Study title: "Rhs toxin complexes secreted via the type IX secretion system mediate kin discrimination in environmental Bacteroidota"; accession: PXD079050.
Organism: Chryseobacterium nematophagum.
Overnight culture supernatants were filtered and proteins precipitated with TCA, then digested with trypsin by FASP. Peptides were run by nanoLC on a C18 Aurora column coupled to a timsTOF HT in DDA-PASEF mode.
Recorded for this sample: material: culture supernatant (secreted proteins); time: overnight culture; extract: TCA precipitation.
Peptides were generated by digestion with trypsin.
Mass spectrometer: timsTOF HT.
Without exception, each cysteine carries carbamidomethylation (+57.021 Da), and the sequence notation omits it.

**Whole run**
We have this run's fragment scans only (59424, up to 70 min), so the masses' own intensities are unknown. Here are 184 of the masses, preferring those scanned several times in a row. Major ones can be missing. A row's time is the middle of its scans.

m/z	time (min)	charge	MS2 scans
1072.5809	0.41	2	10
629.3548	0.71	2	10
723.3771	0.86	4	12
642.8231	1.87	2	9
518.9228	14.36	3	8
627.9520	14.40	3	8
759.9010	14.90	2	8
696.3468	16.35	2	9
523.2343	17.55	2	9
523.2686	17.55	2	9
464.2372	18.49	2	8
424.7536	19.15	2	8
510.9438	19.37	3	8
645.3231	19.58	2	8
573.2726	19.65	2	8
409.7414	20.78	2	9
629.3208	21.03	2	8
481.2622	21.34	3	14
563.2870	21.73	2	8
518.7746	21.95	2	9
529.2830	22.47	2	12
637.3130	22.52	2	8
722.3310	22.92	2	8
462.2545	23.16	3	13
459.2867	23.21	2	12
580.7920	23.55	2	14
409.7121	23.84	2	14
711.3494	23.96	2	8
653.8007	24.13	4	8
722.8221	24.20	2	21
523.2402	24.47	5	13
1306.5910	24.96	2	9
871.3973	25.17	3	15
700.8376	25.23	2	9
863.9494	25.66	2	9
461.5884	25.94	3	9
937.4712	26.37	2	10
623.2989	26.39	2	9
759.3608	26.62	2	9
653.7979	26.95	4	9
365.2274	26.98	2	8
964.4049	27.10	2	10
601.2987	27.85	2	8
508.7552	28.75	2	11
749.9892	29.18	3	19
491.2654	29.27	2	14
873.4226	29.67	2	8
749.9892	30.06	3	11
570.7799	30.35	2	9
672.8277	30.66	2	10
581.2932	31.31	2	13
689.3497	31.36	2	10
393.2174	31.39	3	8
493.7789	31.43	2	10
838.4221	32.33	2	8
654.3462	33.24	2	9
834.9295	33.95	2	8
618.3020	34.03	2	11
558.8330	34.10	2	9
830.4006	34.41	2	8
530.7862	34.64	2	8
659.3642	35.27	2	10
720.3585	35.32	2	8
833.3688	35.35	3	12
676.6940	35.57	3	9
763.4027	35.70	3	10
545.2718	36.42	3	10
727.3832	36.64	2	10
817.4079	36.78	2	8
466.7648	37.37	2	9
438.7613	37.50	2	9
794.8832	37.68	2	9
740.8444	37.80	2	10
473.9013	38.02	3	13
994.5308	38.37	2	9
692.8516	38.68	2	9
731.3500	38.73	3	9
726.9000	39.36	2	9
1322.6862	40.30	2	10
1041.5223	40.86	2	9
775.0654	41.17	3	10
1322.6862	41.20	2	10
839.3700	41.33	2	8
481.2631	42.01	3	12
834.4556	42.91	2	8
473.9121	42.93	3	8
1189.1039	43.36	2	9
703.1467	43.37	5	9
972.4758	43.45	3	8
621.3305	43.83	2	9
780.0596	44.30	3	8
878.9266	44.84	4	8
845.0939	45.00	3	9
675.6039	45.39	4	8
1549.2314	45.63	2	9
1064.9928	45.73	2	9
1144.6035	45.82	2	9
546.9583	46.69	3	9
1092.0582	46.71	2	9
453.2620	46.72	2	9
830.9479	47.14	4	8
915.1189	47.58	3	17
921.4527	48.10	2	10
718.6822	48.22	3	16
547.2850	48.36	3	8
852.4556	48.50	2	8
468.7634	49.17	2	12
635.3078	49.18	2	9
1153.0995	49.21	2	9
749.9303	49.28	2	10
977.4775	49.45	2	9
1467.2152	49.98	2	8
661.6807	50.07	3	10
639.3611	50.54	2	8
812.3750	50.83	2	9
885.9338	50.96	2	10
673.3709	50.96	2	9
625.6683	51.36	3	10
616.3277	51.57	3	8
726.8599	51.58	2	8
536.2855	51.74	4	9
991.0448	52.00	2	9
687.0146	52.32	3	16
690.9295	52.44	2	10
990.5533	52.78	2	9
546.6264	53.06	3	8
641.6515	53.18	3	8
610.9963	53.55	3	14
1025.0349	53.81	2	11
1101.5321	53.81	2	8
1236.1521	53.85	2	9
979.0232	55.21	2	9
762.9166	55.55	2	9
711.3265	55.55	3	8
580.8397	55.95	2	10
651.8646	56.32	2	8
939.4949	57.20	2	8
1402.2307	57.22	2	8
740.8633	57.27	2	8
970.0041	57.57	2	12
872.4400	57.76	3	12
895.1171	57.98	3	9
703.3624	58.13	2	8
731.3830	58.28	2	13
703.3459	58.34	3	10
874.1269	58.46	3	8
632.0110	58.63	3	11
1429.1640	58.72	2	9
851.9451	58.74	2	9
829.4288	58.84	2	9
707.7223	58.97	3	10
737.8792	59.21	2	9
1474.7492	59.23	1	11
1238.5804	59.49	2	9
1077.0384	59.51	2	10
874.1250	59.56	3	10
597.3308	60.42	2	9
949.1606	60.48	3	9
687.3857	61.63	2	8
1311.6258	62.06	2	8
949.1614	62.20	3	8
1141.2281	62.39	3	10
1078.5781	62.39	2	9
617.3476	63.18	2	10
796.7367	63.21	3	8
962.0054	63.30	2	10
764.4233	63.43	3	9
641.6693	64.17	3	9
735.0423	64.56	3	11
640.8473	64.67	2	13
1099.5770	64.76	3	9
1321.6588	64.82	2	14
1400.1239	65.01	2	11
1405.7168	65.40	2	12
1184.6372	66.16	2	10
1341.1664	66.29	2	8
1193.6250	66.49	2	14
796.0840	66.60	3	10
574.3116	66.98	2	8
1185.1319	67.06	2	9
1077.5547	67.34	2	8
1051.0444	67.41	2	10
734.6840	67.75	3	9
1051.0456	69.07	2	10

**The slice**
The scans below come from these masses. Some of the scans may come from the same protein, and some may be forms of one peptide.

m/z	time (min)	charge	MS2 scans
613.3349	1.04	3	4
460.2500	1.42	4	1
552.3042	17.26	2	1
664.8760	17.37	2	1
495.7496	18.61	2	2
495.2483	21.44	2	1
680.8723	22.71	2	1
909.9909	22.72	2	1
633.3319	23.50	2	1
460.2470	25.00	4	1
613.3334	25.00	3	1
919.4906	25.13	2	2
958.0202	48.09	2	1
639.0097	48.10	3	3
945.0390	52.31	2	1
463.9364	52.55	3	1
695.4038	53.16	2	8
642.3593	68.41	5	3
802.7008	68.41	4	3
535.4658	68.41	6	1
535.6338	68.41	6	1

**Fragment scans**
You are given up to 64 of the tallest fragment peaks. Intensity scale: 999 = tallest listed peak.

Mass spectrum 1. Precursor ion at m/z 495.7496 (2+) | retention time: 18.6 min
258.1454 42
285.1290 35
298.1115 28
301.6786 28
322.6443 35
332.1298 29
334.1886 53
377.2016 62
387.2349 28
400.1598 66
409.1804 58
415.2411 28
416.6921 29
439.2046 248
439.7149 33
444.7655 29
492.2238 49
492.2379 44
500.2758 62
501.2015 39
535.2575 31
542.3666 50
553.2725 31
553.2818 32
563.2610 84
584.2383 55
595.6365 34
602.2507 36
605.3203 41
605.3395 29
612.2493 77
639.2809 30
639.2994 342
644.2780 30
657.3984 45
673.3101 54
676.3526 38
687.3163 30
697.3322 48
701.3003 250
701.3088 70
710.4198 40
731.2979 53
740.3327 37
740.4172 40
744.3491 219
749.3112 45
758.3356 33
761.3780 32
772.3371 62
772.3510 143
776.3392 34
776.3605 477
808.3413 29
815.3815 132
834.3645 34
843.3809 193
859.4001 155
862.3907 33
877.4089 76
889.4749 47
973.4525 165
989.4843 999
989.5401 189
Ion assignments: 377.20 -> y3; 492.22 -> y4; 639.30 -> y5; 776.36 -> y6; 877.41 -> y7; 439.20 -> y7²⁺; 258.15 -> y2-H2O; 758.34 -> y6-H2O; 859.40 -> y7-H2O; 334.19 -> b3-H2O; 697.33 -> b6-H2O; 400.16 -> internal-HFD
Shortlist:
* ITHFDTEK (confidence 0.99)
Protein: 3-oxoacyl-[acyl-carrier-protein] synthase 2 (fabF, A0A3M7LFS5)

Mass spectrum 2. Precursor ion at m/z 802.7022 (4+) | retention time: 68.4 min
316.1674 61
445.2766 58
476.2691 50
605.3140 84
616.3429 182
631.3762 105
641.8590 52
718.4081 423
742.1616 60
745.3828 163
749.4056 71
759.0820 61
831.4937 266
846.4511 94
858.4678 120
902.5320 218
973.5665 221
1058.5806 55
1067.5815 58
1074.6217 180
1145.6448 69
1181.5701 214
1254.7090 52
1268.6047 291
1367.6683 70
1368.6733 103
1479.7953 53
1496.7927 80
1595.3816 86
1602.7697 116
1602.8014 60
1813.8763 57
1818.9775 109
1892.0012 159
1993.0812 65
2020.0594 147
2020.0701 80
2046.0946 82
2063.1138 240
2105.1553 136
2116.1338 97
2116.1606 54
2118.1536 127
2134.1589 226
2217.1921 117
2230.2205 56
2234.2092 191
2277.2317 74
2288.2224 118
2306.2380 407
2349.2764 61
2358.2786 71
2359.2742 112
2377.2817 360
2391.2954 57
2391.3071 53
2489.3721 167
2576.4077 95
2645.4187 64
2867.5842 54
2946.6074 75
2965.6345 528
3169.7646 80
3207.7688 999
Ion assignments: 445.28 -> y4; 631.38 -> y6; 718.41 -> y7; 831.49 -> y8; 902.53 -> y9; 973.57 -> y10; 1074.62 -> y11; 2063.11 -> y20; 2391.30 -> y24; 2965.63 -> y29; 742.16 -> y29⁴⁺; 1145.64 -> b11; 641.86 -> b12²⁺; 1496.79 -> b14; 1818.98 -> b17; 2134.16 -> b20; 1067.58 -> b20²⁺; 2306.24 -> b22; 2377.28 -> b23; 2046.09 -> y20-NH3; 2116.13 -> b20-H2O; 1058.58 -> b20-H2O²⁺; 2217.19 -> b21-H2O; 2288.22 -> b22-H2O; 2359.27 -> b23-H2O; 2349.28 -> a23; 3207.77 -> precursor
Shortlist:
* NKPHLNIGTIGHVDHGKTTLTAAISSVLANK (confidence 0.90)
Protein: Elongation factor Tu (tuf, A0A3M7L765)
Likely also present: EAIYLEEGHMATISLEGGVDIR/3 at m/z 801.73, with 616.34 -> y6; 745.38 -> y7; 858.47 -> y8; 1813.88 -> y17

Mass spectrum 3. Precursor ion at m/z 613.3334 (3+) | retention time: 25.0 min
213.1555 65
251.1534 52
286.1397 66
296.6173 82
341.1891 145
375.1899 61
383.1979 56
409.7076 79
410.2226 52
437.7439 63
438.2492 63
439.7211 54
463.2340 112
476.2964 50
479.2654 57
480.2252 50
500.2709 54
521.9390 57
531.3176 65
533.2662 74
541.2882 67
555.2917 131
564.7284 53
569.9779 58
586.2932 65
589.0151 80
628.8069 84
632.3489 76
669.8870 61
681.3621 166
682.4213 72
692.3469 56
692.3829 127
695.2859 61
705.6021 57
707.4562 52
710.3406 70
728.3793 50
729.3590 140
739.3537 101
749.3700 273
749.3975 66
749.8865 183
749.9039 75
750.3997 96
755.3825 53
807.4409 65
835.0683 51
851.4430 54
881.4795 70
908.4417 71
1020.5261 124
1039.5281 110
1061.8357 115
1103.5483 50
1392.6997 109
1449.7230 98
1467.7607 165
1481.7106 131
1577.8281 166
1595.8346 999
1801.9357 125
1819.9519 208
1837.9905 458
Ion assignments: 341.19 -> y3; 555.29 -> y5; 692.35 -> y6; 749.37 -> y7; 375.19 -> y7²⁺; 1020.53 -> y10; 681.36 -> y13²⁺; 749.89 -> y14²⁺; 1595.83 -> y15; 749.40 -> b14²⁺; 1577.83 -> y15-H2O; 286.14 -> internal-N[+0.9840]IG; 463.23 -> internal-PHLN[+0.9840]; 476.30 -> internal-KPHL; 479.27 -> internal-HLN[+0.9840]I; 749.90 -> b14²⁺ M+1; 750.40 -> b14²⁺ M+2
Shortlist:
* NKPHLN[+0.9840]IGTIGHVDHGK (confidence 0.80)
* NKPHLNIGTIGHVDHGK with an M+1 precursor (confidence 0.10)
The extra dalton could be deamidation or an isotope peak.
Protein: Elongation factor Tu (tuf, A0A3M7L765)

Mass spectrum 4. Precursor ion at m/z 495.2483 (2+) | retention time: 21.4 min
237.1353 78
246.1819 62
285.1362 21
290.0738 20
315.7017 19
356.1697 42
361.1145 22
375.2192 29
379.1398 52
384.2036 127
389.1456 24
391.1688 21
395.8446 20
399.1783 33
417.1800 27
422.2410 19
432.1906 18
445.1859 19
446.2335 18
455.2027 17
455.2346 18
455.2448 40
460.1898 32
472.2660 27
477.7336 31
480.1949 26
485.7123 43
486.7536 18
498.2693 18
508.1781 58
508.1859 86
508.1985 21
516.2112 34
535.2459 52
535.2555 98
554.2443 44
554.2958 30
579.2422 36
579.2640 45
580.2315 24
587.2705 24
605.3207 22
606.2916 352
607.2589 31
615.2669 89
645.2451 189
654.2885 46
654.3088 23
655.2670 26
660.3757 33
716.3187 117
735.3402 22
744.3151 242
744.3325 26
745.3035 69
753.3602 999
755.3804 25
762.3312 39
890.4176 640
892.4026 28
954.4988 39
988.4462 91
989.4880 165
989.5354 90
Ion assignments: 246.18 -> y2; 535.26 -> y4; 606.29 -> y5; 753.36 -> y6; 890.42 -> y7; 237.14 -> b2; 384.20 -> b3; 455.24 -> b4; 615.27 -> b5; 744.32 -> b6; 716.32 -> a6; 989.49 -> precursor; 285.14 -> internal-HF; 356.17 -> internal-HFA; 460.19 -> internal-ACEV; 508.19 -> internal-FACE
Shortlist:
* VHFACEVK (confidence 0.99)
Protein: 3-oxoacyl-[acyl-carrier-protein] synthase 2 (fabF, A0A3M7LFS5)

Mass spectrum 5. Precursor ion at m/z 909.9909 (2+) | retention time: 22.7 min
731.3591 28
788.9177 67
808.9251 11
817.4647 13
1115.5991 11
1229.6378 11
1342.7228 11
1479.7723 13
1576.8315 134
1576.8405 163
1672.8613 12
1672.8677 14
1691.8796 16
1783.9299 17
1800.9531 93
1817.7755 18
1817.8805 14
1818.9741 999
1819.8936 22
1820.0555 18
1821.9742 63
Ion assignments: 731.36 -> y7; 1115.60 -> y11; 1229.64 -> y12; 1342.72 -> y13; 1479.77 -> y14; 1576.83 -> y15; 788.92 -> y15²⁺; 817.46 -> b7; 1672.87 -> b16; 1818.97 -> precursor
Shortlist:
* NKPHLNIGTIGHVD[-18.0106]HGK (confidence 0.65)
* NKPHLNIGT[-18.0106]IGHVDHGK (confidence 0.15)
The peaks do not settle the modification site.
Protein: Elongation factor Tu (tuf, A0A3M7L765), if the peptide is right

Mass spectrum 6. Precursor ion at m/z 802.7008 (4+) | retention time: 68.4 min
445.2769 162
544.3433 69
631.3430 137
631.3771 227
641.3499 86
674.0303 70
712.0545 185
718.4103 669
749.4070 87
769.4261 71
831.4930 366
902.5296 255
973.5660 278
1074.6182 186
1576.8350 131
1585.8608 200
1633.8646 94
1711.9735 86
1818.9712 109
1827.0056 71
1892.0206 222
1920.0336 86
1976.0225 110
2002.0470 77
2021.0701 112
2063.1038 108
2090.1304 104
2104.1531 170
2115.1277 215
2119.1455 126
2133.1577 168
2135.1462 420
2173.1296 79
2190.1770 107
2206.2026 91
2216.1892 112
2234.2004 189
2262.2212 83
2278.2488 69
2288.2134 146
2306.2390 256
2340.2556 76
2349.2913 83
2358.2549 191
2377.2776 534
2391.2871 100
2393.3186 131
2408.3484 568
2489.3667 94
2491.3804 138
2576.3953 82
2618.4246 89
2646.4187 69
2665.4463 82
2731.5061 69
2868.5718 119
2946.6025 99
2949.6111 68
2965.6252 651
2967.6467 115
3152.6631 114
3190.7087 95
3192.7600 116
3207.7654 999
The same precursor as scan 2 and at about the same time. The peaks in common include that scan's y6, y7, y8, y9, y10, y11, y24 and y29.
Ion assignments: 445.28 -> y4; 544.34 -> y5; 631.38 -> y6; 718.41 -> y7; 831.49 -> y8; 902.53 -> y9; 973.57 -> y10; 1074.62 -> y11; 1711.97 -> y17; 1827.01 -> y18; 2391.29 -> y24; 2618.42 -> y26; 2731.51 -> y27; 2868.57 -> y28; 2965.63 -> y29; 1633.86 -> b15; 1818.97 -> b17; 1920.03 -> b18; 2021.07 -> b19; 712.05 -> b20³⁺; 2306.24 -> b22; 2377.28 -> b23; 2216.19 -> y22-NH3; 2288.21 -> b22-H2O; 2646.42 -> b26-H2O; 1892.02 -> a18; 2278.25 -> a22; 2349.29 -> a23; 3207.77 -> precursor
Shortlist:
* NKPHLNIGTIGHVDHGKTTLTAAISSVLANK (confidence 0.99)
Protein: Elongation factor Tu (tuf, A0A3M7L765)

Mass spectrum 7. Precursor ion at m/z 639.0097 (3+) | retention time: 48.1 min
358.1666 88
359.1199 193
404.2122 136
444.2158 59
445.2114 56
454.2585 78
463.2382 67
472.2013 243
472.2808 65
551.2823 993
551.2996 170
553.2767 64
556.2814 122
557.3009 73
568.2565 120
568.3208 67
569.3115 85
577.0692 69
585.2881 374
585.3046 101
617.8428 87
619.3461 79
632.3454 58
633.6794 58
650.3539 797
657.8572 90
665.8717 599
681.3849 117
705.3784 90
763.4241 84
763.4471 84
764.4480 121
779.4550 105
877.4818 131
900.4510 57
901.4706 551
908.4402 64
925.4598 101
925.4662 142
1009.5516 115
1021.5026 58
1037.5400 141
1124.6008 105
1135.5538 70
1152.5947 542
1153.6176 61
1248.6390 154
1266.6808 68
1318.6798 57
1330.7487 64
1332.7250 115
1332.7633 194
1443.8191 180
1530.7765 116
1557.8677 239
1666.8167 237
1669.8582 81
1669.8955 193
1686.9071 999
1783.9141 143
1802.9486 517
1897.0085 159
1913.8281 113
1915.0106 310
Ion assignments: 404.21 -> y4; 551.28 -> y5; 650.35 -> y6; 763.42 -> y7; 877.48 -> y8; 1330.75 -> y12; 665.87 -> y12²⁺; 1443.82 -> y13; 1557.87 -> y14; 1686.91 -> y15; 901.47 -> y16²⁺; 358.17 -> b3; 472.20 -> b4; 585.29 -> b5; 925.46 -> b8; 463.24 -> b8²⁺; 1152.59 -> b10; 632.35 -> y6-H2O; 1669.90 -> y15-NH3; 1783.91 -> y16-H2O; 568.26 -> b5-NH3; 908.44 -> b8-NH3; 1021.50 -> b9-NH3; 1135.55 -> b10-NH3; 1248.64 -> b11-NH3; 1124.60 -> a10; 1915.01 -> precursor; 359.12 -> internal-DEN
Shortlist:
* IDENIPKDINIVFGEAK (confidence 0.99)
Protein: 3-oxoacyl-[acyl-carrier-protein] synthase 2 (fabF, A0A3M7LFS5)

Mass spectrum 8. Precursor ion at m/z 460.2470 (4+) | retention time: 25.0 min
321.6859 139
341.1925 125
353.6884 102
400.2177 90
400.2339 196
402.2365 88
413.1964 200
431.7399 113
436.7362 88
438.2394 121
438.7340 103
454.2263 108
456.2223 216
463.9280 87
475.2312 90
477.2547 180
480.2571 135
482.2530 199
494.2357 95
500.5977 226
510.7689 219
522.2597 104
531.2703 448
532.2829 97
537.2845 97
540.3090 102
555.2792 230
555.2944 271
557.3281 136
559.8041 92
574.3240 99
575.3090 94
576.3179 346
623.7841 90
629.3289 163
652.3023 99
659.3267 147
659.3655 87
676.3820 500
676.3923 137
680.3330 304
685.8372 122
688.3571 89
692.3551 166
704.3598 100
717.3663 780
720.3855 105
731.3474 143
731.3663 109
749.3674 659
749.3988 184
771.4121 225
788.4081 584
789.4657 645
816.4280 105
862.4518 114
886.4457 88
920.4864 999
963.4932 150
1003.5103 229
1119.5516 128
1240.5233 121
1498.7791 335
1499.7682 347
Ion assignments: 341.19 -> y3; 456.22 -> y4; 555.29 -> y5; 692.36 -> y6; 749.37 -> y7; 862.45 -> y8; 963.49 -> y9; 482.25 -> y9²⁺; 510.77 -> y10²⁺; 1498.78 -> y14; 575.31 -> y16³⁺; 477.25 -> b4; 438.24 -> b8²⁺; 749.40 -> b14²⁺; 537.28 -> y5-H2O; 731.37 -> y7-H2O; 1003.51 -> y10-NH3; 480.26 -> b9-NH3²⁺
Shortlist:
* NKPHLN[+0.9840]IGTIGHVDHGK (confidence 0.85)
* N[+0.9840]KPHLNIGTIGHVDHGK (confidence 0.05)
The peaks do not settle the modification site.
Protein: Elongation factor Tu (tuf, A0A3M7L765)

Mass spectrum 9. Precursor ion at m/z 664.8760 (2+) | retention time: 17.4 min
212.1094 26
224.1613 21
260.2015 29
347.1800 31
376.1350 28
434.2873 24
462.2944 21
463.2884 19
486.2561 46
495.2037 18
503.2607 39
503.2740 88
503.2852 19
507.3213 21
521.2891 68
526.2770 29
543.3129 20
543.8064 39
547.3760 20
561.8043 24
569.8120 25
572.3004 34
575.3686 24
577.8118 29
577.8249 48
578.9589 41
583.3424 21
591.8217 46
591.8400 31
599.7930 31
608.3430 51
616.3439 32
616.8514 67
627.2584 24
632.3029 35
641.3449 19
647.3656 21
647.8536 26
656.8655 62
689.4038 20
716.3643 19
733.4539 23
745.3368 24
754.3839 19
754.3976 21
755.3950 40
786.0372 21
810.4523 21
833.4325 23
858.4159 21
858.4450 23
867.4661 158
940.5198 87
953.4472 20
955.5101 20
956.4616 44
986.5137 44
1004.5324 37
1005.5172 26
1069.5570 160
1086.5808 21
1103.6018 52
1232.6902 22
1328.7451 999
Ion assignments: 260.20 -> y2; 503.29 -> y4; 754.38 -> y6; 867.47 -> y7; 1004.53 -> y8; 1103.60 -> y9; 616.34 -> y10²⁺; 575.37 -> b5; 689.40 -> b6; 940.52 -> b8; 1069.56 -> b9; 591.82 -> b10²⁺; 486.26 -> y4-NH3; 986.51 -> y8-H2O; 1086.58 -> y9-NH3; 526.28 -> b9-H2O²⁺; 547.38 -> a5; 1328.75 -> precursor
Shortlist:
* PKVHLNHNEIK (confidence 0.99)
Protein: 3-oxoacyl-[acyl-carrier-protein] synthase 2 (fabF, A0A3M7LFS5)

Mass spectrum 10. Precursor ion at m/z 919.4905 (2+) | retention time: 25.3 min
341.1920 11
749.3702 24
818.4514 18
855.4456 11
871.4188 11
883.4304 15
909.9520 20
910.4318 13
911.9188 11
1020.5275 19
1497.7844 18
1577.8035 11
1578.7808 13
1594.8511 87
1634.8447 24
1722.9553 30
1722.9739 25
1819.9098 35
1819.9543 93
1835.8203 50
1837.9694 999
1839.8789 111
Ion assignments: 341.19 -> y3; 749.37 -> y7; 1020.53 -> y10; 1594.85 -> y15; 1722.96 -> y16; 818.45 -> b7; 1497.78 -> b14; 1634.84 -> b15; 1577.80 -> y15-NH3; 1837.97 -> precursor
Shortlist:
* N[+0.9840]KPHLNIGTIGHVDHGK (confidence 0.85)
Protein: Elongation factor Tu (tuf, A0A3M7L765)

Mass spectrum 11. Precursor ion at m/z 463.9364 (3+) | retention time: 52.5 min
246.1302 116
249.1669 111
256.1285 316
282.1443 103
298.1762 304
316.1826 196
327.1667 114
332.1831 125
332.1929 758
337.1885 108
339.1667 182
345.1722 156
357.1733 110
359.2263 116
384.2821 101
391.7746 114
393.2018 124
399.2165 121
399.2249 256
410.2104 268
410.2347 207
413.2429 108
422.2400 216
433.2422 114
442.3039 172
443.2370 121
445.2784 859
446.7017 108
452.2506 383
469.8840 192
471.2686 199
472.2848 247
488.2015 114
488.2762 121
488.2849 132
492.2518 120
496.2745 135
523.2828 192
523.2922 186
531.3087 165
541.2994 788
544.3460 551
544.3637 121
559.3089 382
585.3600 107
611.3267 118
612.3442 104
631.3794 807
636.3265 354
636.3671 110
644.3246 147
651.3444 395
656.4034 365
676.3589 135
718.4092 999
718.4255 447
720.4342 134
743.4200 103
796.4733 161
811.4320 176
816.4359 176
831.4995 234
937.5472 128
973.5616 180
Compared with scan 6, the neutral mass is about 1817.99 Da lighter. Recurring here: scan 6's y4, y5, y6, y7, y8 and y10.
Ion assignments: 332.19 -> y3; 445.28 -> y4; 544.35 -> y5; 631.38 -> y6; 718.41 -> y7; 831.50 -> y8; 973.56 -> y10; 316.18 -> b3; 488.28 -> b5; 559.31 -> b6; 636.37 -> y13-NH3²⁺; 298.18 -> b3-H2O; 399.22 -> b4-H2O; 541.30 -> b6-H2O
Shortlist:
* TTLTAAISSVLANK (confidence 0.99)
Protein: Elongation factor Tu (tuf, A0A3M7L765)

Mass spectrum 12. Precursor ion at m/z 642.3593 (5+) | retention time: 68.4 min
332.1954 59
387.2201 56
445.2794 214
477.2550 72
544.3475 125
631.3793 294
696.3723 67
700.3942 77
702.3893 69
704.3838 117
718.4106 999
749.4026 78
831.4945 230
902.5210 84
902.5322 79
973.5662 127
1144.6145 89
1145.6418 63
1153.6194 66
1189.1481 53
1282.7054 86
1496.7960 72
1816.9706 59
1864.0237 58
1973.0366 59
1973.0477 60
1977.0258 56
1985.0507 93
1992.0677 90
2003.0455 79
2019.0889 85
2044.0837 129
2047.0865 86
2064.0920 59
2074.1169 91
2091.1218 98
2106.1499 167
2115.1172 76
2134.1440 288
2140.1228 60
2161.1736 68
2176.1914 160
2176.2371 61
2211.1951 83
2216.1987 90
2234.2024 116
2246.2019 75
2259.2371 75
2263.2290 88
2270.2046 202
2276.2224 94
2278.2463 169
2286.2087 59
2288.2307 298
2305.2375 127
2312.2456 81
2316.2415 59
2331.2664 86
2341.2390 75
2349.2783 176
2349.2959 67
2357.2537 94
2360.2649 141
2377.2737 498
The same neutral mass as scan 6, at another charge and at about the same time. The peaks in common include scan 6's b23, y4, y5, y6, y7, y8, y9 and y10.
Ion assignments: 332.20 -> y3; 445.28 -> y4; 544.35 -> y5; 631.38 -> y6; 718.41 -> y7; 831.49 -> y8; 902.53 -> y9; 973.57 -> y10; 477.26 -> b4; 704.38 -> b6; 1145.64 -> b11; 1282.71 -> b12; 1496.80 -> b14; 2134.14 -> b20; 1153.62 -> b22²⁺; 2377.27 -> b23; 1189.15 -> b23²⁺; 700.39 -> y7-H2O; 2216.20 -> y22-NH3; 2003.05 -> b19-H2O; 2288.23 -> b22-H2O; 1144.61 -> b22-H2O²⁺; 2360.26 -> b23-NH3; 2106.15 -> a20; 2349.28 -> a23
Shortlist:
* NKPHLNIGTIGHVDHGKTTLTAAISSVLANK (confidence 0.90)
Protein: Elongation factor Tu (tuf, A0A3M7L765)

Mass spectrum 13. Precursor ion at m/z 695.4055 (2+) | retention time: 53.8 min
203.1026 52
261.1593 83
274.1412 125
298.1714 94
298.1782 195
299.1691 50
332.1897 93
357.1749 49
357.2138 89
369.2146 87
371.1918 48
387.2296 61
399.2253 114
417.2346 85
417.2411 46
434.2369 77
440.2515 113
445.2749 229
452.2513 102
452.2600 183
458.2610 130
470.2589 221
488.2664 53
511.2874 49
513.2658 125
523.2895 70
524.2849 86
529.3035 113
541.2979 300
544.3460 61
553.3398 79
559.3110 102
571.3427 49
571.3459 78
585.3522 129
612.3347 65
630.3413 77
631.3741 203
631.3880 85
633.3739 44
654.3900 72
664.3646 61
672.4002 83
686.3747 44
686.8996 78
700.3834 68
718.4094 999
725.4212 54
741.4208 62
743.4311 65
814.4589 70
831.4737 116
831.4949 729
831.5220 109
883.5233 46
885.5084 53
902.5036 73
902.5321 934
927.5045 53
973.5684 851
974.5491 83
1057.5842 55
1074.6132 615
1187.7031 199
The same neutral mass as scan 11, in a different charge state. Recurring here: scan 11's b6, y3, y4, y5, y6, y7, y8 and y10.
Ion assignments: 261.16 -> y2; 332.19 -> y3; 445.27 -> y4; 544.35 -> y5; 631.37 -> y6; 718.41 -> y7; 831.49 -> y8; 902.53 -> y9; 973.57 -> y10; 1074.61 -> y11; 1187.70 -> y12; 203.10 -> b2; 417.23 -> b4; 488.27 -> b5; 559.31 -> b6; 672.40 -> b7; 814.46 -> y8-NH3; 885.51 -> y9-NH3; 1057.58 -> y11-NH3; 529.30 -> y11-NH3²⁺; 585.35 -> y12-H2O²⁺; 298.18 -> b3-H2O; 399.23 -> b4-H2O; 470.26 -> b5-H2O; 541.30 -> b6-H2O; 654.39 -> b7-H2O; 741.42 -> b8-H2O; 927.50 -> b10-H2O; 686.90 -> precursor-NH3²⁺; 274.14 -> internal-SSV; 299.17 -> internal-LAN; 357.21 -> internal-LTAA
Shortlist:
* TTLTAAISSVLANK (confidence 0.99)
Protein: Elongation factor Tu (tuf, A0A3M7L765)

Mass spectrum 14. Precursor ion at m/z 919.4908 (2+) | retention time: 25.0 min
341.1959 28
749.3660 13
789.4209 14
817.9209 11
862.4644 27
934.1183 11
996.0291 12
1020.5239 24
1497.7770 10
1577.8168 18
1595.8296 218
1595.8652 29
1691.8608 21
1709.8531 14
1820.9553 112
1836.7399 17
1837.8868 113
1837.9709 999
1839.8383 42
The same precursor as scan 10 and at about the same time. A modification may sit on another residue here, which would move the fragments between the two sites. Recurring here: scan 10's b14, y3, y7 and y10.
Ion assignments: 341.20 -> y3; 749.37 -> y7; 862.46 -> y8; 1020.52 -> y10; 1595.83 -> y15; 1497.78 -> b14; 817.92 -> b15²⁺; 1691.86 -> b16; 1577.82 -> y15-H2O; 789.42 -> y15-H2O²⁺; 1837.97 -> precursor
Shortlist:
* NKPHLN[+0.9840]IGTIGHVDHGK (confidence 0.75)
Protein: Elongation factor Tu (tuf, A0A3M7L765), if the peptide is right

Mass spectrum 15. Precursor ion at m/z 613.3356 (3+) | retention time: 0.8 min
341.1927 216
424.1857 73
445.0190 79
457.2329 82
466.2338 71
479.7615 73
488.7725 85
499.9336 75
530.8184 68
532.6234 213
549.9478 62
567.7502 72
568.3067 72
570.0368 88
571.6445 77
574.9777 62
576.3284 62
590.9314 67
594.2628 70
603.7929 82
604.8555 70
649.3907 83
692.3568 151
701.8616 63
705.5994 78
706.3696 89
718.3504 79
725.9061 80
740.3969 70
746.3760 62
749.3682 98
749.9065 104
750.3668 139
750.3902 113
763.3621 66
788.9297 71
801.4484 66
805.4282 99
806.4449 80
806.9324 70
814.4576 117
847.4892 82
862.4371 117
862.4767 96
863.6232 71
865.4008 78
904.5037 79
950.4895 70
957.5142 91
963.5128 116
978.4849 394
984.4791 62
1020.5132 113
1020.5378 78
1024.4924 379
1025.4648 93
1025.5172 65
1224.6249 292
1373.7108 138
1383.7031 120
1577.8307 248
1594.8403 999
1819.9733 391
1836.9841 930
Ion assignments: 341.19 -> y3; 692.36 -> y6; 749.37 -> y7; 862.44 -> y8; 963.51 -> y9; 1020.51 -> y10; 499.93 -> y14³⁺; 1594.84 -> y15; 1577.83 -> y15-NH3; 788.93 -> y15-H2O²⁺; 957.51 -> b9-H2O; 479.76 -> b9-NH3²⁺; 740.40 -> b14-NH3²⁺; 1836.98 -> precursor; 750.37 -> y7 M+1
Shortlist:
* NKPHLNIGTIGHVDHGK with an M+1 precursor (confidence 0.45)
* NKPHLN[+0.9840]IGTIGHVDHGK (confidence 0.30)
* N[+0.9840]KPHLNIGTIGHVDHGK (confidence 0.10)
Protein: Elongation factor Tu (tuf, A0A3M7L765)

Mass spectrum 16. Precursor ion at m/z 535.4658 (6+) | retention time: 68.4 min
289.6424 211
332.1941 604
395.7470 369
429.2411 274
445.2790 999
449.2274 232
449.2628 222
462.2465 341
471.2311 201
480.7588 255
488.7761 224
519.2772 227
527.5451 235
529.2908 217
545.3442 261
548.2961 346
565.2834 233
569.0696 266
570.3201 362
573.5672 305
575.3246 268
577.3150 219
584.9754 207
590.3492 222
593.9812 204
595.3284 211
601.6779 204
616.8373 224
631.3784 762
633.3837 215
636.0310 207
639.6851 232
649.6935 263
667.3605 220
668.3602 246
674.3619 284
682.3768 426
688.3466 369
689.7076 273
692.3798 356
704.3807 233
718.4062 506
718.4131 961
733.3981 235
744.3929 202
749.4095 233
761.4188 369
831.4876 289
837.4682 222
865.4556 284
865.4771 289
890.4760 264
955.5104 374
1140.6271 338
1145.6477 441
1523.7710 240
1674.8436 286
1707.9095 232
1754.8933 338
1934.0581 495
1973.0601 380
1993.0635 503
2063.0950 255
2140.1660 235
Same neutral mass as scan 12, at another charge and at about the same time. Shared peaks include scan 12's b6, b11, y3, y4, y6, y7 and y8.
Ion assignments: 332.19 -> y3; 445.28 -> y4; 631.38 -> y6; 718.41 -> y7; 831.49 -> y8; 2063.10 -> y20; 590.35 -> b5; 704.38 -> b6; 1145.65 -> b11; 674.36 -> b19³⁺; 529.29 -> y11-NH3²⁺; 429.24 -> b8-NH3²⁺; 682.38 -> b13-H2O²⁺; 462.25 -> internal-PHLN
Shortlist:
* NKPHLNIGTIGHVDHGKTTLTAAISSVLANK (confidence 0.90)
Protein: Elongation factor Tu (tuf, A0A3M7L765)

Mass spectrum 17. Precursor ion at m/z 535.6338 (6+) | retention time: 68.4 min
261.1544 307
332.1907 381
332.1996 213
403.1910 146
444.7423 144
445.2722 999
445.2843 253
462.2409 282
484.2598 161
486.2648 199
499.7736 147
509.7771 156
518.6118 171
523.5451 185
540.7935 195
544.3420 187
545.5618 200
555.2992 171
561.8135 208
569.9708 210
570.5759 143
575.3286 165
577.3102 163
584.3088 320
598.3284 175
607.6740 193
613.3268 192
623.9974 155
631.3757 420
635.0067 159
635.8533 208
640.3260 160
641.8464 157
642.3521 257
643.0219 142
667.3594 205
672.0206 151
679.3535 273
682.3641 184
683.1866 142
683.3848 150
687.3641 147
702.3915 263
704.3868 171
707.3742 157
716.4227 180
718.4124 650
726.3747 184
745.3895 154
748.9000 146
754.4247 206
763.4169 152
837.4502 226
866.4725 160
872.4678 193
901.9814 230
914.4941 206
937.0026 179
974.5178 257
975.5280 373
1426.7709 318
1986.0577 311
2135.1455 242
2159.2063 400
Ion assignments: 261.15 -> y2; 332.19 -> y3; 445.27 -> y4; 544.34 -> y5; 631.38 -> y6; 718.41 -> y7; 707.37 -> y21³⁺; 704.39 -> b6; 975.53 -> b9; 641.85 -> b12²⁺; 748.90 -> b14²⁺; 687.36 -> b6-NH3; 642.35 -> precursor⁵⁺; 462.24 -> internal-PHLN; 575.33 -> internal-PHLNI
Shortlist:
* NKPHLNIGTIGHVDHGKTTLTAAISSVLANK with an M+1 precursor (confidence 0.90)
Protein: Elongation factor Tu (tuf, A0A3M7L765)

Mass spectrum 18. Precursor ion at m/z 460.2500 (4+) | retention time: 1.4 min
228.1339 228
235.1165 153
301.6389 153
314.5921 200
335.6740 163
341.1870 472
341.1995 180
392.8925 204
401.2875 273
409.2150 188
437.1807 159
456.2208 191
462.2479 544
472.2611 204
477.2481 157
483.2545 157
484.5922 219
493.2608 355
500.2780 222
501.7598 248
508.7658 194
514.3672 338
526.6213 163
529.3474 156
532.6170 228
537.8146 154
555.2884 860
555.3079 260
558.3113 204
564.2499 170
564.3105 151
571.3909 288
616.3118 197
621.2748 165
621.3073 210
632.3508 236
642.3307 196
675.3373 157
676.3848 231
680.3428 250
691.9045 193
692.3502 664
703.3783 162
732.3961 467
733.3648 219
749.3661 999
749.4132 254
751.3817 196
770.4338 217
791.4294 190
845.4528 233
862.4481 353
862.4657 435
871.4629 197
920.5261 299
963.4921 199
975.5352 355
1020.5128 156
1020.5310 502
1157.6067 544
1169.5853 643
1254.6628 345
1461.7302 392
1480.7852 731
Ion assignments: 341.19 -> y3; 456.22 -> y4; 555.29 -> y5; 692.35 -> y6; 749.37 -> y7; 862.45 -> y8; 963.49 -> y9; 1020.53 -> y10; 749.41 -> y14²⁺; 477.25 -> b4; 975.54 -> b9; 501.76 -> y10-H2O²⁺; 558.31 -> y11-H2O²⁺; 1480.79 -> y14-NH3; 564.31 -> b11-H2O²⁺; 462.25 -> internal-PHLN; 632.35 -> internal-PHLNIG
Shortlist:
* NKPHLNIGTIGHVDHGK with an M+1 precursor (confidence 0.60)
* NKPHLN[+0.9840]IGTIGHVDHGK (confidence 0.20)
* N[+0.9840]KPHLNIGTIGHVDHGK (confidence 0.05)
Protein: Elongation factor Tu (tuf, A0A3M7L765)

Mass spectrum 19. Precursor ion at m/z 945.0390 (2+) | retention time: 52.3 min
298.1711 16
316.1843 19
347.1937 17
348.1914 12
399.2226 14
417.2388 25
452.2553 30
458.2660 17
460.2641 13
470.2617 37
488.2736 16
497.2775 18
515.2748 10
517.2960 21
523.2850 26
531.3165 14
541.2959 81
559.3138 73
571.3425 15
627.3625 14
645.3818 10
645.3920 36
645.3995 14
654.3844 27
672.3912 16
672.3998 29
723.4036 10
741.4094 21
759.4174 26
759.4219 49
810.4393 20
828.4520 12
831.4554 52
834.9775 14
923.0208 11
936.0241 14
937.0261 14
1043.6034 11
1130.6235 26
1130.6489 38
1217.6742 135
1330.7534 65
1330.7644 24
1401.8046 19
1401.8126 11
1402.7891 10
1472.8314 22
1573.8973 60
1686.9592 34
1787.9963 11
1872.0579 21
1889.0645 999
Compared with scan 13, this peptide measures about 499.27 Da heavier. Shared peaks include that scan's b4, b5, b6 and b7. Moved by the same mass: scan 13's y3 to 831.46 (y8 here), y5 to 1043.60 (y10 here), y6 to 1130.65 (y11 here), y7 to 1217.67 (y12 here), y8 to 1330.75 (y13 here).
Ion assignments: 347.19 -> y3; 517.30 -> y5; 645.39 -> y6; 831.46 -> y8; 1043.60 -> y10; 1130.65 -> y11; 1217.67 -> y12; 1330.75 -> y13; 1401.80 -> y14; 1472.83 -> y15; 1573.90 -> y16; 1686.96 -> y17; 1788.00 -> y18; 316.18 -> b3; 417.24 -> b4; 488.27 -> b5; 559.31 -> b6; 672.39 -> b7; 759.42 -> b8; 834.98 -> y17-H2O²⁺; 298.17 -> b3-H2O; 399.22 -> b4-H2O; 470.26 -> b5-H2O; 541.30 -> b6-H2O; 654.38 -> b7-H2O; 741.41 -> b8-H2O; 828.45 -> b9-H2O; 531.32 -> a6; 936.02 -> precursor-H2O²⁺; 1889.06 -> precursor
Shortlist:
* TTLTAAISSVLAN[+0.9840]KGLAEK (confidence 0.90)
Protein: Elongation factor Tu (tuf, A0A3M7L765)

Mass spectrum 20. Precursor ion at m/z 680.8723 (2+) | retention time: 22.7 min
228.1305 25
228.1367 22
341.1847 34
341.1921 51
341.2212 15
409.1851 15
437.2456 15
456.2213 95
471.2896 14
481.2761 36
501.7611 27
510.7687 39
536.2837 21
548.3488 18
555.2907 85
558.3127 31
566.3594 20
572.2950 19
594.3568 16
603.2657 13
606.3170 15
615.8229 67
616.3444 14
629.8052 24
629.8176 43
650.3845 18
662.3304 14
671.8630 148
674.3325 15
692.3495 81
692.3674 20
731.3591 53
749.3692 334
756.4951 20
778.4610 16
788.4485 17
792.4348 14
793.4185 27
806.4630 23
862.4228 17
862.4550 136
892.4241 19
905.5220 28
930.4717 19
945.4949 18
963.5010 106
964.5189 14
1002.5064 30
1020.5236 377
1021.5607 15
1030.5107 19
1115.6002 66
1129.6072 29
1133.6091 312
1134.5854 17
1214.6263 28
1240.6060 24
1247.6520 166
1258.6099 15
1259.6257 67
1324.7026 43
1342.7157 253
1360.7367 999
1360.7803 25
Relative to scan 8, the neutral mass is about 477.23 Da lighter. Recurring here: that scan's y3, y4, y5, y6, y7, y8 and y9.
Ion assignments: 341.19 -> y3; 456.22 -> y4; 555.29 -> y5; 692.35 -> y6; 749.37 -> y7; 862.46 -> y8; 963.50 -> y9; 1020.52 -> y10; 1133.61 -> y11; 1247.65 -> y12; 228.14 -> b2; 341.22 -> b3; 806.46 -> b8; 905.52 -> b9; 1214.63 -> b12; 674.33 -> y6-H2O; 731.36 -> y7-H2O; 945.49 -> y9-H2O; 1002.51 -> y10-H2O; 501.76 -> y10-H2O²⁺; 1115.60 -> y11-H2O; 615.82 -> y12-NH3²⁺; 481.28 -> b5-H2O; 594.36 -> b6-H2O; 788.45 -> b8-H2O; 778.46 -> a8; 671.86 -> precursor-H2O²⁺; 1360.74 -> precursor; 409.19 -> internal-GHVD
Shortlist:
* LNIGTIGHVDHGK (confidence 0.99)
Protein: Elongation factor Tu (tuf, A0A3M7L765)

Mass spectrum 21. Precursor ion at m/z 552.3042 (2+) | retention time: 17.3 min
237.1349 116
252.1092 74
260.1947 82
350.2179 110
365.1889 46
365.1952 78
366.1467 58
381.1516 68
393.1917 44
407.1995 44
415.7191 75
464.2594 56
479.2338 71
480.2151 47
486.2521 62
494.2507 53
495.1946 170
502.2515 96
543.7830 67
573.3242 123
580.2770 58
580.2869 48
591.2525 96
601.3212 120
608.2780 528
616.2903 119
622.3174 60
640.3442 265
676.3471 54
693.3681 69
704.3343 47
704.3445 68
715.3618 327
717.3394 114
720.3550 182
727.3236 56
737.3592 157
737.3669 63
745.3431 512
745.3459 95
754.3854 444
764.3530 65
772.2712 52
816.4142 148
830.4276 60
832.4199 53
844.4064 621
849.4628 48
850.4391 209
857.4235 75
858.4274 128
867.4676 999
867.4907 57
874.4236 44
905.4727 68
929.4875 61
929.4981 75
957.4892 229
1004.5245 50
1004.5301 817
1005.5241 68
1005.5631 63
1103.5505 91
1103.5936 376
Compared with scan 9, the neutral mass is about 225.14 Da lighter. Recurring here: that scan's y2, y6, y7 and y8. Shifted by that mass: that scan's b5 to 350.22 (b3 here), b6 to 464.26 (b4 here), b8 to 715.36 (b6 here), b9 to 844.41 (b7 here).
Ion assignments: 260.19 -> y2; 640.34 -> y5; 754.39 -> y6; 867.47 -> y7; 1004.52 -> y8; 237.13 -> b2; 350.22 -> b3; 464.26 -> b4; 601.32 -> b5; 715.36 -> b6; 844.41 -> b7; 957.49 -> b8; 486.25 -> y4-NH3; 737.36 -> y6-NH3; 849.46 -> y7-H2O; 850.44 -> y7-NH3; 494.25 -> y8-NH3²⁺; 573.32 -> a5; 816.41 -> a7; 929.50 -> a8; 543.78 -> precursor-NH3²⁺; 1103.59 -> precursor; 252.11 -> internal-NH; 365.20 -> internal-HLN; 381.15 -> internal-HNE; 479.23 -> internal-LNHN; 495.19 -> internal-NHNE; 502.25 -> internal-HLNH
Shortlist:
* VHLNHNEIK (confidence 0.99)
Protein: 3-oxoacyl-[acyl-carrier-protein] synthase 2 (fabF, A0A3M7LFS5)

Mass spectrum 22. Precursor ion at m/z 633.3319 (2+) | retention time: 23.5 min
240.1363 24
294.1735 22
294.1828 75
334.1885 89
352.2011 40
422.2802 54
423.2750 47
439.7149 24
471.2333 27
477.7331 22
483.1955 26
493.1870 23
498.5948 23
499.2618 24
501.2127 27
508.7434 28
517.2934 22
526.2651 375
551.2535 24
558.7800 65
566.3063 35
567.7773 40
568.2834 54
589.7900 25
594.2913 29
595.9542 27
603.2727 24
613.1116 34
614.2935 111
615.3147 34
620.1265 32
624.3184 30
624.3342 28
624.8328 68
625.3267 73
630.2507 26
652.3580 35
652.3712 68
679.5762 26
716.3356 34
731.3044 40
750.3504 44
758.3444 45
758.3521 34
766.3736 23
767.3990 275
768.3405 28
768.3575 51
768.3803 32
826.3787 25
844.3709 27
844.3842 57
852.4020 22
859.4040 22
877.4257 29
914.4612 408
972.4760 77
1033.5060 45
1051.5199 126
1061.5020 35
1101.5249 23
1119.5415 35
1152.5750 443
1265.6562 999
Compared with scan 1, the neutral mass is about 275.16 Da heavier. Moved by the same mass: scan 1's y3 to 652.37 (y5 here), y4 to 767.40 (y6 here), y5 to 914.46 (y7 here), y6 to 1051.52 (y8 here), y7 to 1152.58 (y9 here).
Ion assignments: 294.18 -> y2; 422.28 -> y3; 652.37 -> y5; 767.40 -> y6; 914.46 -> y7; 1051.52 -> y8; 526.27 -> y8²⁺; 1152.58 -> y9; 352.20 -> b3; 499.26 -> b4; 614.29 -> b5; 844.38 -> b7; 972.48 -> b8; 1119.54 -> b9; 1033.51 -> y8-H2O; 567.78 -> y9-H2O²⁺; 568.28 -> y9-NH3²⁺; 334.19 -> b3-H2O; 826.38 -> b7-H2O; 477.73 -> b8-H2O²⁺; 1101.52 -> b9-H2O; 624.32 -> precursor-H2O²⁺; 1265.66 -> precursor; 501.21 -> internal-THFD
Shortlist:
* ITHFDTEKFK (confidence 0.99)
Protein: 3-oxoacyl-[acyl-carrier-protein] synthase 2 (fabF, A0A3M7LFS5)

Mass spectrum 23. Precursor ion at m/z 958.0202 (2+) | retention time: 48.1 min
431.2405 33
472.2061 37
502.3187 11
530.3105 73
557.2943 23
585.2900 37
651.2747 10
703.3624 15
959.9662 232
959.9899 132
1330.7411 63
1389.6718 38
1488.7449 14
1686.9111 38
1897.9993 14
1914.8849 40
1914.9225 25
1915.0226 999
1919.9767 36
The same neutral mass as scan 7, at another charge and at about the same time. Shared peaks include scan 7's b4, b5, y12 and y15.
Ion assignments: 1330.74 -> y12; 1686.91 -> y15; 472.21 -> b4; 585.29 -> b5; 557.29 -> a5; 1915.02 -> precursor
Shortlist:
* IDENIPKDINIVFGEAK (confidence 0.60)
Protein: 3-oxoacyl-[acyl-carrier-protein] synthase 2 (fabF, A0A3M7LFS5), if the peptide is right

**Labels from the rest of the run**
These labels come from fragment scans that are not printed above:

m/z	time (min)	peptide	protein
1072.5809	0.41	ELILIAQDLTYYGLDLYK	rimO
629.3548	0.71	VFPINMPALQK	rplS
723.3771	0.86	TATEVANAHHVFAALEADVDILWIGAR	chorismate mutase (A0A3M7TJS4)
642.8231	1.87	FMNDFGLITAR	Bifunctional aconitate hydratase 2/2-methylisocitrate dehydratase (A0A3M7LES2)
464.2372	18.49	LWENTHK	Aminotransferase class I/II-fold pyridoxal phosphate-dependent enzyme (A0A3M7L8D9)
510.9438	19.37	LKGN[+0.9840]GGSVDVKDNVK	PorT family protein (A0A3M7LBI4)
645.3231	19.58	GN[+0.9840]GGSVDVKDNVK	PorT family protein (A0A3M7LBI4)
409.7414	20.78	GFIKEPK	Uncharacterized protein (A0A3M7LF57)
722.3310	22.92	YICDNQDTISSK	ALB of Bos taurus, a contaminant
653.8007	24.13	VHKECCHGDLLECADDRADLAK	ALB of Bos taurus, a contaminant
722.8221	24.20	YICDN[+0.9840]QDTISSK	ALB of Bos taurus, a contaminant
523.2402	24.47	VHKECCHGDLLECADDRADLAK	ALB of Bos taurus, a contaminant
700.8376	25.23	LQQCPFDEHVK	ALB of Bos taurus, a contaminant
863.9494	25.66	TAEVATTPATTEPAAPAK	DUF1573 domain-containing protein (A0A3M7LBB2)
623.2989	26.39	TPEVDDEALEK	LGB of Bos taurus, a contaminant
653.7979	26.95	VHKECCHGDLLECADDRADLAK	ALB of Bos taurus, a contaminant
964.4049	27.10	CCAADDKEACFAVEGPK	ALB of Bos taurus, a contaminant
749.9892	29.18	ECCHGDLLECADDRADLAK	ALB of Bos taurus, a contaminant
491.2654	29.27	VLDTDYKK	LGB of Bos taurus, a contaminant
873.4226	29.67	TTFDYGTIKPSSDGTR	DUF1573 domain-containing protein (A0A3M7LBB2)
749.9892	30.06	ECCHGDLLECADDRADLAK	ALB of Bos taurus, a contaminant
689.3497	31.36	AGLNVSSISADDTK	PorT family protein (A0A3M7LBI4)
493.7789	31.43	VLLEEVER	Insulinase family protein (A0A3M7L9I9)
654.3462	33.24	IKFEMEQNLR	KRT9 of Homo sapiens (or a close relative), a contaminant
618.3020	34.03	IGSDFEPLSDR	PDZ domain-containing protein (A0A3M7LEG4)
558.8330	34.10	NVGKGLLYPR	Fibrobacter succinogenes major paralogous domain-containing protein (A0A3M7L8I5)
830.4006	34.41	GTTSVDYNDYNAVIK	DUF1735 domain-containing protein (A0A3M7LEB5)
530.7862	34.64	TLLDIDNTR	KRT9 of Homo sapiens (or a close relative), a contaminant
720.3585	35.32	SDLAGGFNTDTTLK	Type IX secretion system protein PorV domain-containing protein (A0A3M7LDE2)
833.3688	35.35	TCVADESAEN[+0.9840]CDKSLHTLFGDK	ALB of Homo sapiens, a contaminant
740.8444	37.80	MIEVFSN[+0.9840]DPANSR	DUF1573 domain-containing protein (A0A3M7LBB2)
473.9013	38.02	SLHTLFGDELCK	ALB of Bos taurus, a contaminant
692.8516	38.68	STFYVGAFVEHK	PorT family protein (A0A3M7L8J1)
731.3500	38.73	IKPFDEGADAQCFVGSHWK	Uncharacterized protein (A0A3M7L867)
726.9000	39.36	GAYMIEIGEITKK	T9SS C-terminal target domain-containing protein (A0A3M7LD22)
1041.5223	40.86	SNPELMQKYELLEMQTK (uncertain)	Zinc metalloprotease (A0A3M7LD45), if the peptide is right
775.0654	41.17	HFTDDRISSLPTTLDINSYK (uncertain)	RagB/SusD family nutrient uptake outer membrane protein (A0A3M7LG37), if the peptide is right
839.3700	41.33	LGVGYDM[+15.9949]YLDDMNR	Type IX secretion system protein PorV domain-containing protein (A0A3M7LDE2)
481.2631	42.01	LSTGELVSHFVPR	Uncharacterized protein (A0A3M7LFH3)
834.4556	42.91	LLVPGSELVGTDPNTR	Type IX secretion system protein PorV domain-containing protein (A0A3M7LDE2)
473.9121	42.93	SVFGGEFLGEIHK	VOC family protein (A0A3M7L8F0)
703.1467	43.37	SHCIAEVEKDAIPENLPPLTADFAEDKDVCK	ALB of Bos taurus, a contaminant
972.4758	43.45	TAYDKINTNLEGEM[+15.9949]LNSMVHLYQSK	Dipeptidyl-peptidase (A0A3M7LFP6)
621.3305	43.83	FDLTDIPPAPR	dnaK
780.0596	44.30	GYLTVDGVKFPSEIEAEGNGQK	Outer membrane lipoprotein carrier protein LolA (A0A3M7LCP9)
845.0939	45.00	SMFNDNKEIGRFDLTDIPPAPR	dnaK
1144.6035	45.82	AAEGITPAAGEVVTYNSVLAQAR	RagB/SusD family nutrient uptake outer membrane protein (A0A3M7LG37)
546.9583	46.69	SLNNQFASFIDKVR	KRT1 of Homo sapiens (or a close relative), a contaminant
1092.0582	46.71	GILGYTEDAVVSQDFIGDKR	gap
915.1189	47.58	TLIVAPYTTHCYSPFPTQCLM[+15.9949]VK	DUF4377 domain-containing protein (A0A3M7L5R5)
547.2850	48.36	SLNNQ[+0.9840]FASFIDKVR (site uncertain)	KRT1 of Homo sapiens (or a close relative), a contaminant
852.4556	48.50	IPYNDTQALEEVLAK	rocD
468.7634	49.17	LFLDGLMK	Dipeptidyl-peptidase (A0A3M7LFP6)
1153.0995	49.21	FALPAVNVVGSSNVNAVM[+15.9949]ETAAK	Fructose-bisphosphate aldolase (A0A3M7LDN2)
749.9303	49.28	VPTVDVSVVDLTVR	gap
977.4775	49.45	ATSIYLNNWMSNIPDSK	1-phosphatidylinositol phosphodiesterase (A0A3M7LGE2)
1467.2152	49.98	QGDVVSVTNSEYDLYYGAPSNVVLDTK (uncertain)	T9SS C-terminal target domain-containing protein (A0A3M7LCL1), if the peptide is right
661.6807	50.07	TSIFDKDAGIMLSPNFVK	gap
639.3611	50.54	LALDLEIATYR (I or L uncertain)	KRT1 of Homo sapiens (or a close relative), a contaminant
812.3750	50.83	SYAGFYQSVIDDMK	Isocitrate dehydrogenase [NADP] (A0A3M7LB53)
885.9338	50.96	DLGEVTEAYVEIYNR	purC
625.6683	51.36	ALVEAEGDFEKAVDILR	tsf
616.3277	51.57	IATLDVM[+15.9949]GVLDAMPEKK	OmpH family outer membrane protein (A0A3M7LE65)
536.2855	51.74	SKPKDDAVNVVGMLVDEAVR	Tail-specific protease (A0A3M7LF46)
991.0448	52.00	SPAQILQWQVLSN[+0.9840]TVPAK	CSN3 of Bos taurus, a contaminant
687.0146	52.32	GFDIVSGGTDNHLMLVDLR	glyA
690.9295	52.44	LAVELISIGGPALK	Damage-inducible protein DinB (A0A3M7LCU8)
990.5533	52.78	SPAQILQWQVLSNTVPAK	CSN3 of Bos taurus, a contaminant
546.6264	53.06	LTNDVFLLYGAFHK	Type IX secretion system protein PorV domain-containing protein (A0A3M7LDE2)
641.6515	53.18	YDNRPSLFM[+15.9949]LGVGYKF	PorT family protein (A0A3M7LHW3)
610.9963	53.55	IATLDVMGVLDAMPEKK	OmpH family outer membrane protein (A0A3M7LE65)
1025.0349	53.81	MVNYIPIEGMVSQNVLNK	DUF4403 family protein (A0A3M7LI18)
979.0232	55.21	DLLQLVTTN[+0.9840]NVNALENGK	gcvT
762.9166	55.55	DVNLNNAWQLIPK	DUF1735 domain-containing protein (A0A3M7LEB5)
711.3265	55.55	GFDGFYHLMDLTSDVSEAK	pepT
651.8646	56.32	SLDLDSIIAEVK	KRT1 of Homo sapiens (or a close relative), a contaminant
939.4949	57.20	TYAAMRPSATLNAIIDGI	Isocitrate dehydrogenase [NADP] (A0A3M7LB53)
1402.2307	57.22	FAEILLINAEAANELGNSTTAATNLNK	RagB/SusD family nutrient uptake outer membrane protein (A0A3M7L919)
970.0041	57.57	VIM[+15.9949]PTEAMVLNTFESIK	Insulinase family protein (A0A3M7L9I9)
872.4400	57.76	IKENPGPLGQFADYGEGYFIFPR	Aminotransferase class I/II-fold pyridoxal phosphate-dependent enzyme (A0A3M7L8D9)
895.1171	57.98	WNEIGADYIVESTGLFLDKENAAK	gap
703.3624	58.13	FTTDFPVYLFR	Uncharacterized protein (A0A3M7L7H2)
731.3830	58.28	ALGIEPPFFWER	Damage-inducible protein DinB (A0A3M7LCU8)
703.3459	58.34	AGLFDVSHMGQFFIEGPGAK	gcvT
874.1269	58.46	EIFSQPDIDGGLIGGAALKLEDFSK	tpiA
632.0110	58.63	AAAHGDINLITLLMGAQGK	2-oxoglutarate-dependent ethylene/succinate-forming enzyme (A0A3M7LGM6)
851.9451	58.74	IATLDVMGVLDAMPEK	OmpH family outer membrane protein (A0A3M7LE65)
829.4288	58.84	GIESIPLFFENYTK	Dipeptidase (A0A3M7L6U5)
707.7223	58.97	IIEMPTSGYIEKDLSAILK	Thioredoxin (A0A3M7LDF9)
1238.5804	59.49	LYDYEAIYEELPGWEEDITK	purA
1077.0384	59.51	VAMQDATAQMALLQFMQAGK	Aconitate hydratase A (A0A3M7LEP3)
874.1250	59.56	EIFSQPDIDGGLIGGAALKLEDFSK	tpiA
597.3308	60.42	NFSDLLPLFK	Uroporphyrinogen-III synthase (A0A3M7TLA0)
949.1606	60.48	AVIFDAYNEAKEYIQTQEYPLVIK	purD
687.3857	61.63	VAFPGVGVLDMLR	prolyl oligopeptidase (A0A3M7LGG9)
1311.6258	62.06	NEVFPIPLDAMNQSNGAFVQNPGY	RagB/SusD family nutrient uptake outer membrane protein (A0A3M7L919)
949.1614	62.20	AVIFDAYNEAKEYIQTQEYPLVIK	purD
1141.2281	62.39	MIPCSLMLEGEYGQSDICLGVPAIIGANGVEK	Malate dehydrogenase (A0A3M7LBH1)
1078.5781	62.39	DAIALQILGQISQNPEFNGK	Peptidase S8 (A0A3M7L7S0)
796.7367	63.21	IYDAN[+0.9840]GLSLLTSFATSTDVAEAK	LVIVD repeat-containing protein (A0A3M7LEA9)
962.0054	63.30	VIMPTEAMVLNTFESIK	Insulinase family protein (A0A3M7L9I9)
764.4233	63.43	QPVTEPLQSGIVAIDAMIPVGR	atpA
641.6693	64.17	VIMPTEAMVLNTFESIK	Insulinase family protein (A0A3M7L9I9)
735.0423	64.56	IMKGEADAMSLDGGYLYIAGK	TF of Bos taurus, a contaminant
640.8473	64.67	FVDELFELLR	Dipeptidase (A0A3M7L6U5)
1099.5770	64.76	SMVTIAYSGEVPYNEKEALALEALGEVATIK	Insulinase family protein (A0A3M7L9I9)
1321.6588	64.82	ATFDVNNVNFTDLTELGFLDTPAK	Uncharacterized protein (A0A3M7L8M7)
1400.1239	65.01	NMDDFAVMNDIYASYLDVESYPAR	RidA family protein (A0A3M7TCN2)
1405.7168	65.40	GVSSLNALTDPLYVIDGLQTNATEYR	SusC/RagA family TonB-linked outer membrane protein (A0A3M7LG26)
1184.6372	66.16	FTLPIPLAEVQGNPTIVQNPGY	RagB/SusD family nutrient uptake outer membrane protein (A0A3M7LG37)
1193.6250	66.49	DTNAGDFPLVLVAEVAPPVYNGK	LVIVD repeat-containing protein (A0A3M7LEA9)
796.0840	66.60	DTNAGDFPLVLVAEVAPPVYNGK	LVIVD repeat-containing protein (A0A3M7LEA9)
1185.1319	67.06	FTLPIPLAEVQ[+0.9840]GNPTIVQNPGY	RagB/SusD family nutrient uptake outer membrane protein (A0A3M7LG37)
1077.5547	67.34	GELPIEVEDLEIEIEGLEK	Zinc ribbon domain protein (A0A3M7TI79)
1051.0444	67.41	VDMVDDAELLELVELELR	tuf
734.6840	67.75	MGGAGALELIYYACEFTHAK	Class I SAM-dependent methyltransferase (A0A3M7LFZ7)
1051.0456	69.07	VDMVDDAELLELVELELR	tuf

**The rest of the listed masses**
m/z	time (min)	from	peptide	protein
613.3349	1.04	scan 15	NKPHLNIGTIGHVDHGK with an M+1 precursor (modification uncertain)	tuf
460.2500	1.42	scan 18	NKPHLNIGTIGHVDHGK with an M+1 precursor (modification uncertain)	tuf
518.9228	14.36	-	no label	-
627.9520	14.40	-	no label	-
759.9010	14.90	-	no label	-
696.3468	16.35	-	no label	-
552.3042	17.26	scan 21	VHLNHNEIK	fabF
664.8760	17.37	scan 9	PKVHLNHNEIK	fabF
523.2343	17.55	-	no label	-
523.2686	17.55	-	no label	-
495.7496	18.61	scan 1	ITHFDTEK	fabF
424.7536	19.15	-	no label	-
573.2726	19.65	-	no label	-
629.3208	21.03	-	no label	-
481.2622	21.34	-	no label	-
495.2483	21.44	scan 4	VHFACEVK	fabF
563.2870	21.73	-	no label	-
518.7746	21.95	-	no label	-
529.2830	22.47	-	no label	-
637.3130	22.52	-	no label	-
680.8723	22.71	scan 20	LNIGTIGHVDHGK	tuf
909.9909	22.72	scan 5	NKPHLNIGTIGHVD[-18.0106]HGK (uncertain)	tuf, if the peptide is right
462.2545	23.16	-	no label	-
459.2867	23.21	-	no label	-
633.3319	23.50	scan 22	ITHFDTEKFK	fabF
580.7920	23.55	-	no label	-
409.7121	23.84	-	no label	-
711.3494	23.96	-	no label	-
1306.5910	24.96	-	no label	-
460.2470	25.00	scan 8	NKPHLN[+0.9840]IGTIGHVDHGK (site uncertain)	tuf
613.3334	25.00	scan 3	NKPHLN[+0.9840]IGTIGHVDHGK (uncertain)	tuf
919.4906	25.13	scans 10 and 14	N[+0.9840]KPHLNIGTIGHVDHGK	tuf
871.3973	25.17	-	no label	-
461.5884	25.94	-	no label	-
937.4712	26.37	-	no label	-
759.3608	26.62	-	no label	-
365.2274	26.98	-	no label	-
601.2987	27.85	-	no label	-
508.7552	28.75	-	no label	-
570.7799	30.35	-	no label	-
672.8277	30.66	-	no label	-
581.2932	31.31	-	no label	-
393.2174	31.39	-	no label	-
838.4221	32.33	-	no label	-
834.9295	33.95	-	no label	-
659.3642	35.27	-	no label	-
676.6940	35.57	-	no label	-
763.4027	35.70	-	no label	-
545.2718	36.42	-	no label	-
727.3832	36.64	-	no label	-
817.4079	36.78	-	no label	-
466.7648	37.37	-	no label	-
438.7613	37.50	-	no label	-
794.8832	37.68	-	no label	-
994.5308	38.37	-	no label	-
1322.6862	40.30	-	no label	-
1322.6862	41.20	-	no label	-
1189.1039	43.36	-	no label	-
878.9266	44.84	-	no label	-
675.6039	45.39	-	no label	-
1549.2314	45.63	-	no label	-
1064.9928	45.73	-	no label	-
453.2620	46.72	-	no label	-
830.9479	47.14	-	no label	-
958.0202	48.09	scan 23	IDENIPKDINIVFGEAK (uncertain)	fabF, if the peptide is right
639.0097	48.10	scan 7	IDENIPKDINIVFGEAK	fabF
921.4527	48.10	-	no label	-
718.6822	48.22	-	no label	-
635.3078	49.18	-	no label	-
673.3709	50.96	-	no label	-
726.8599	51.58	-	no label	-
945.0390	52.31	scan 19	TTLTAAISSVLAN[+0.9840]KGLAEK	tuf
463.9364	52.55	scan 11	TTLTAAISSVLANK	tuf
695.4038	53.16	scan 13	TTLTAAISSVLANK	tuf
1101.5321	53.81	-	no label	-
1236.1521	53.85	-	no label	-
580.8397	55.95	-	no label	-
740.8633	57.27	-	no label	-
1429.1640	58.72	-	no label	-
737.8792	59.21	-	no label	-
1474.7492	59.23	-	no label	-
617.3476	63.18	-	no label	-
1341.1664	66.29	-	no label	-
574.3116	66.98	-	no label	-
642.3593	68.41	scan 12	NKPHLNIGTIGHVDHGKTTLTAAISSVLANK	tuf
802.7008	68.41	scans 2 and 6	NKPHLNIGTIGHVDHGKTTLTAAISSVLANK	tuf
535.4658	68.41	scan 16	NKPHLNIGTIGHVDHGKTTLTAAISSVLANK	tuf
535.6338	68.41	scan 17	NKPHLNIGTIGHVDHGKTTLTAAISSVLANK with an M+1 precursor	tuf

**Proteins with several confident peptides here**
- Scans 1, 4, 7, 9, 21 and 22: 6 peptides of 3-oxoacyl-[acyl-carrier-protein] synthase 2 (fabF, A0A3M7LFS5). These scans cover residues 36-53, 57-67 and 370-386 of its 414 residues. Scan 23 may belong here too.
- Scans 2, 3, 6, 8, 10, 11, 12, 13, 15, 16, 17, 18, 19 and 20: 5 peptides of Elongation factor Tu (tuf, A0A3M7L765). These scans cover residues 9-44 of its 395 residues. Scans 5 and 14 may belong here too.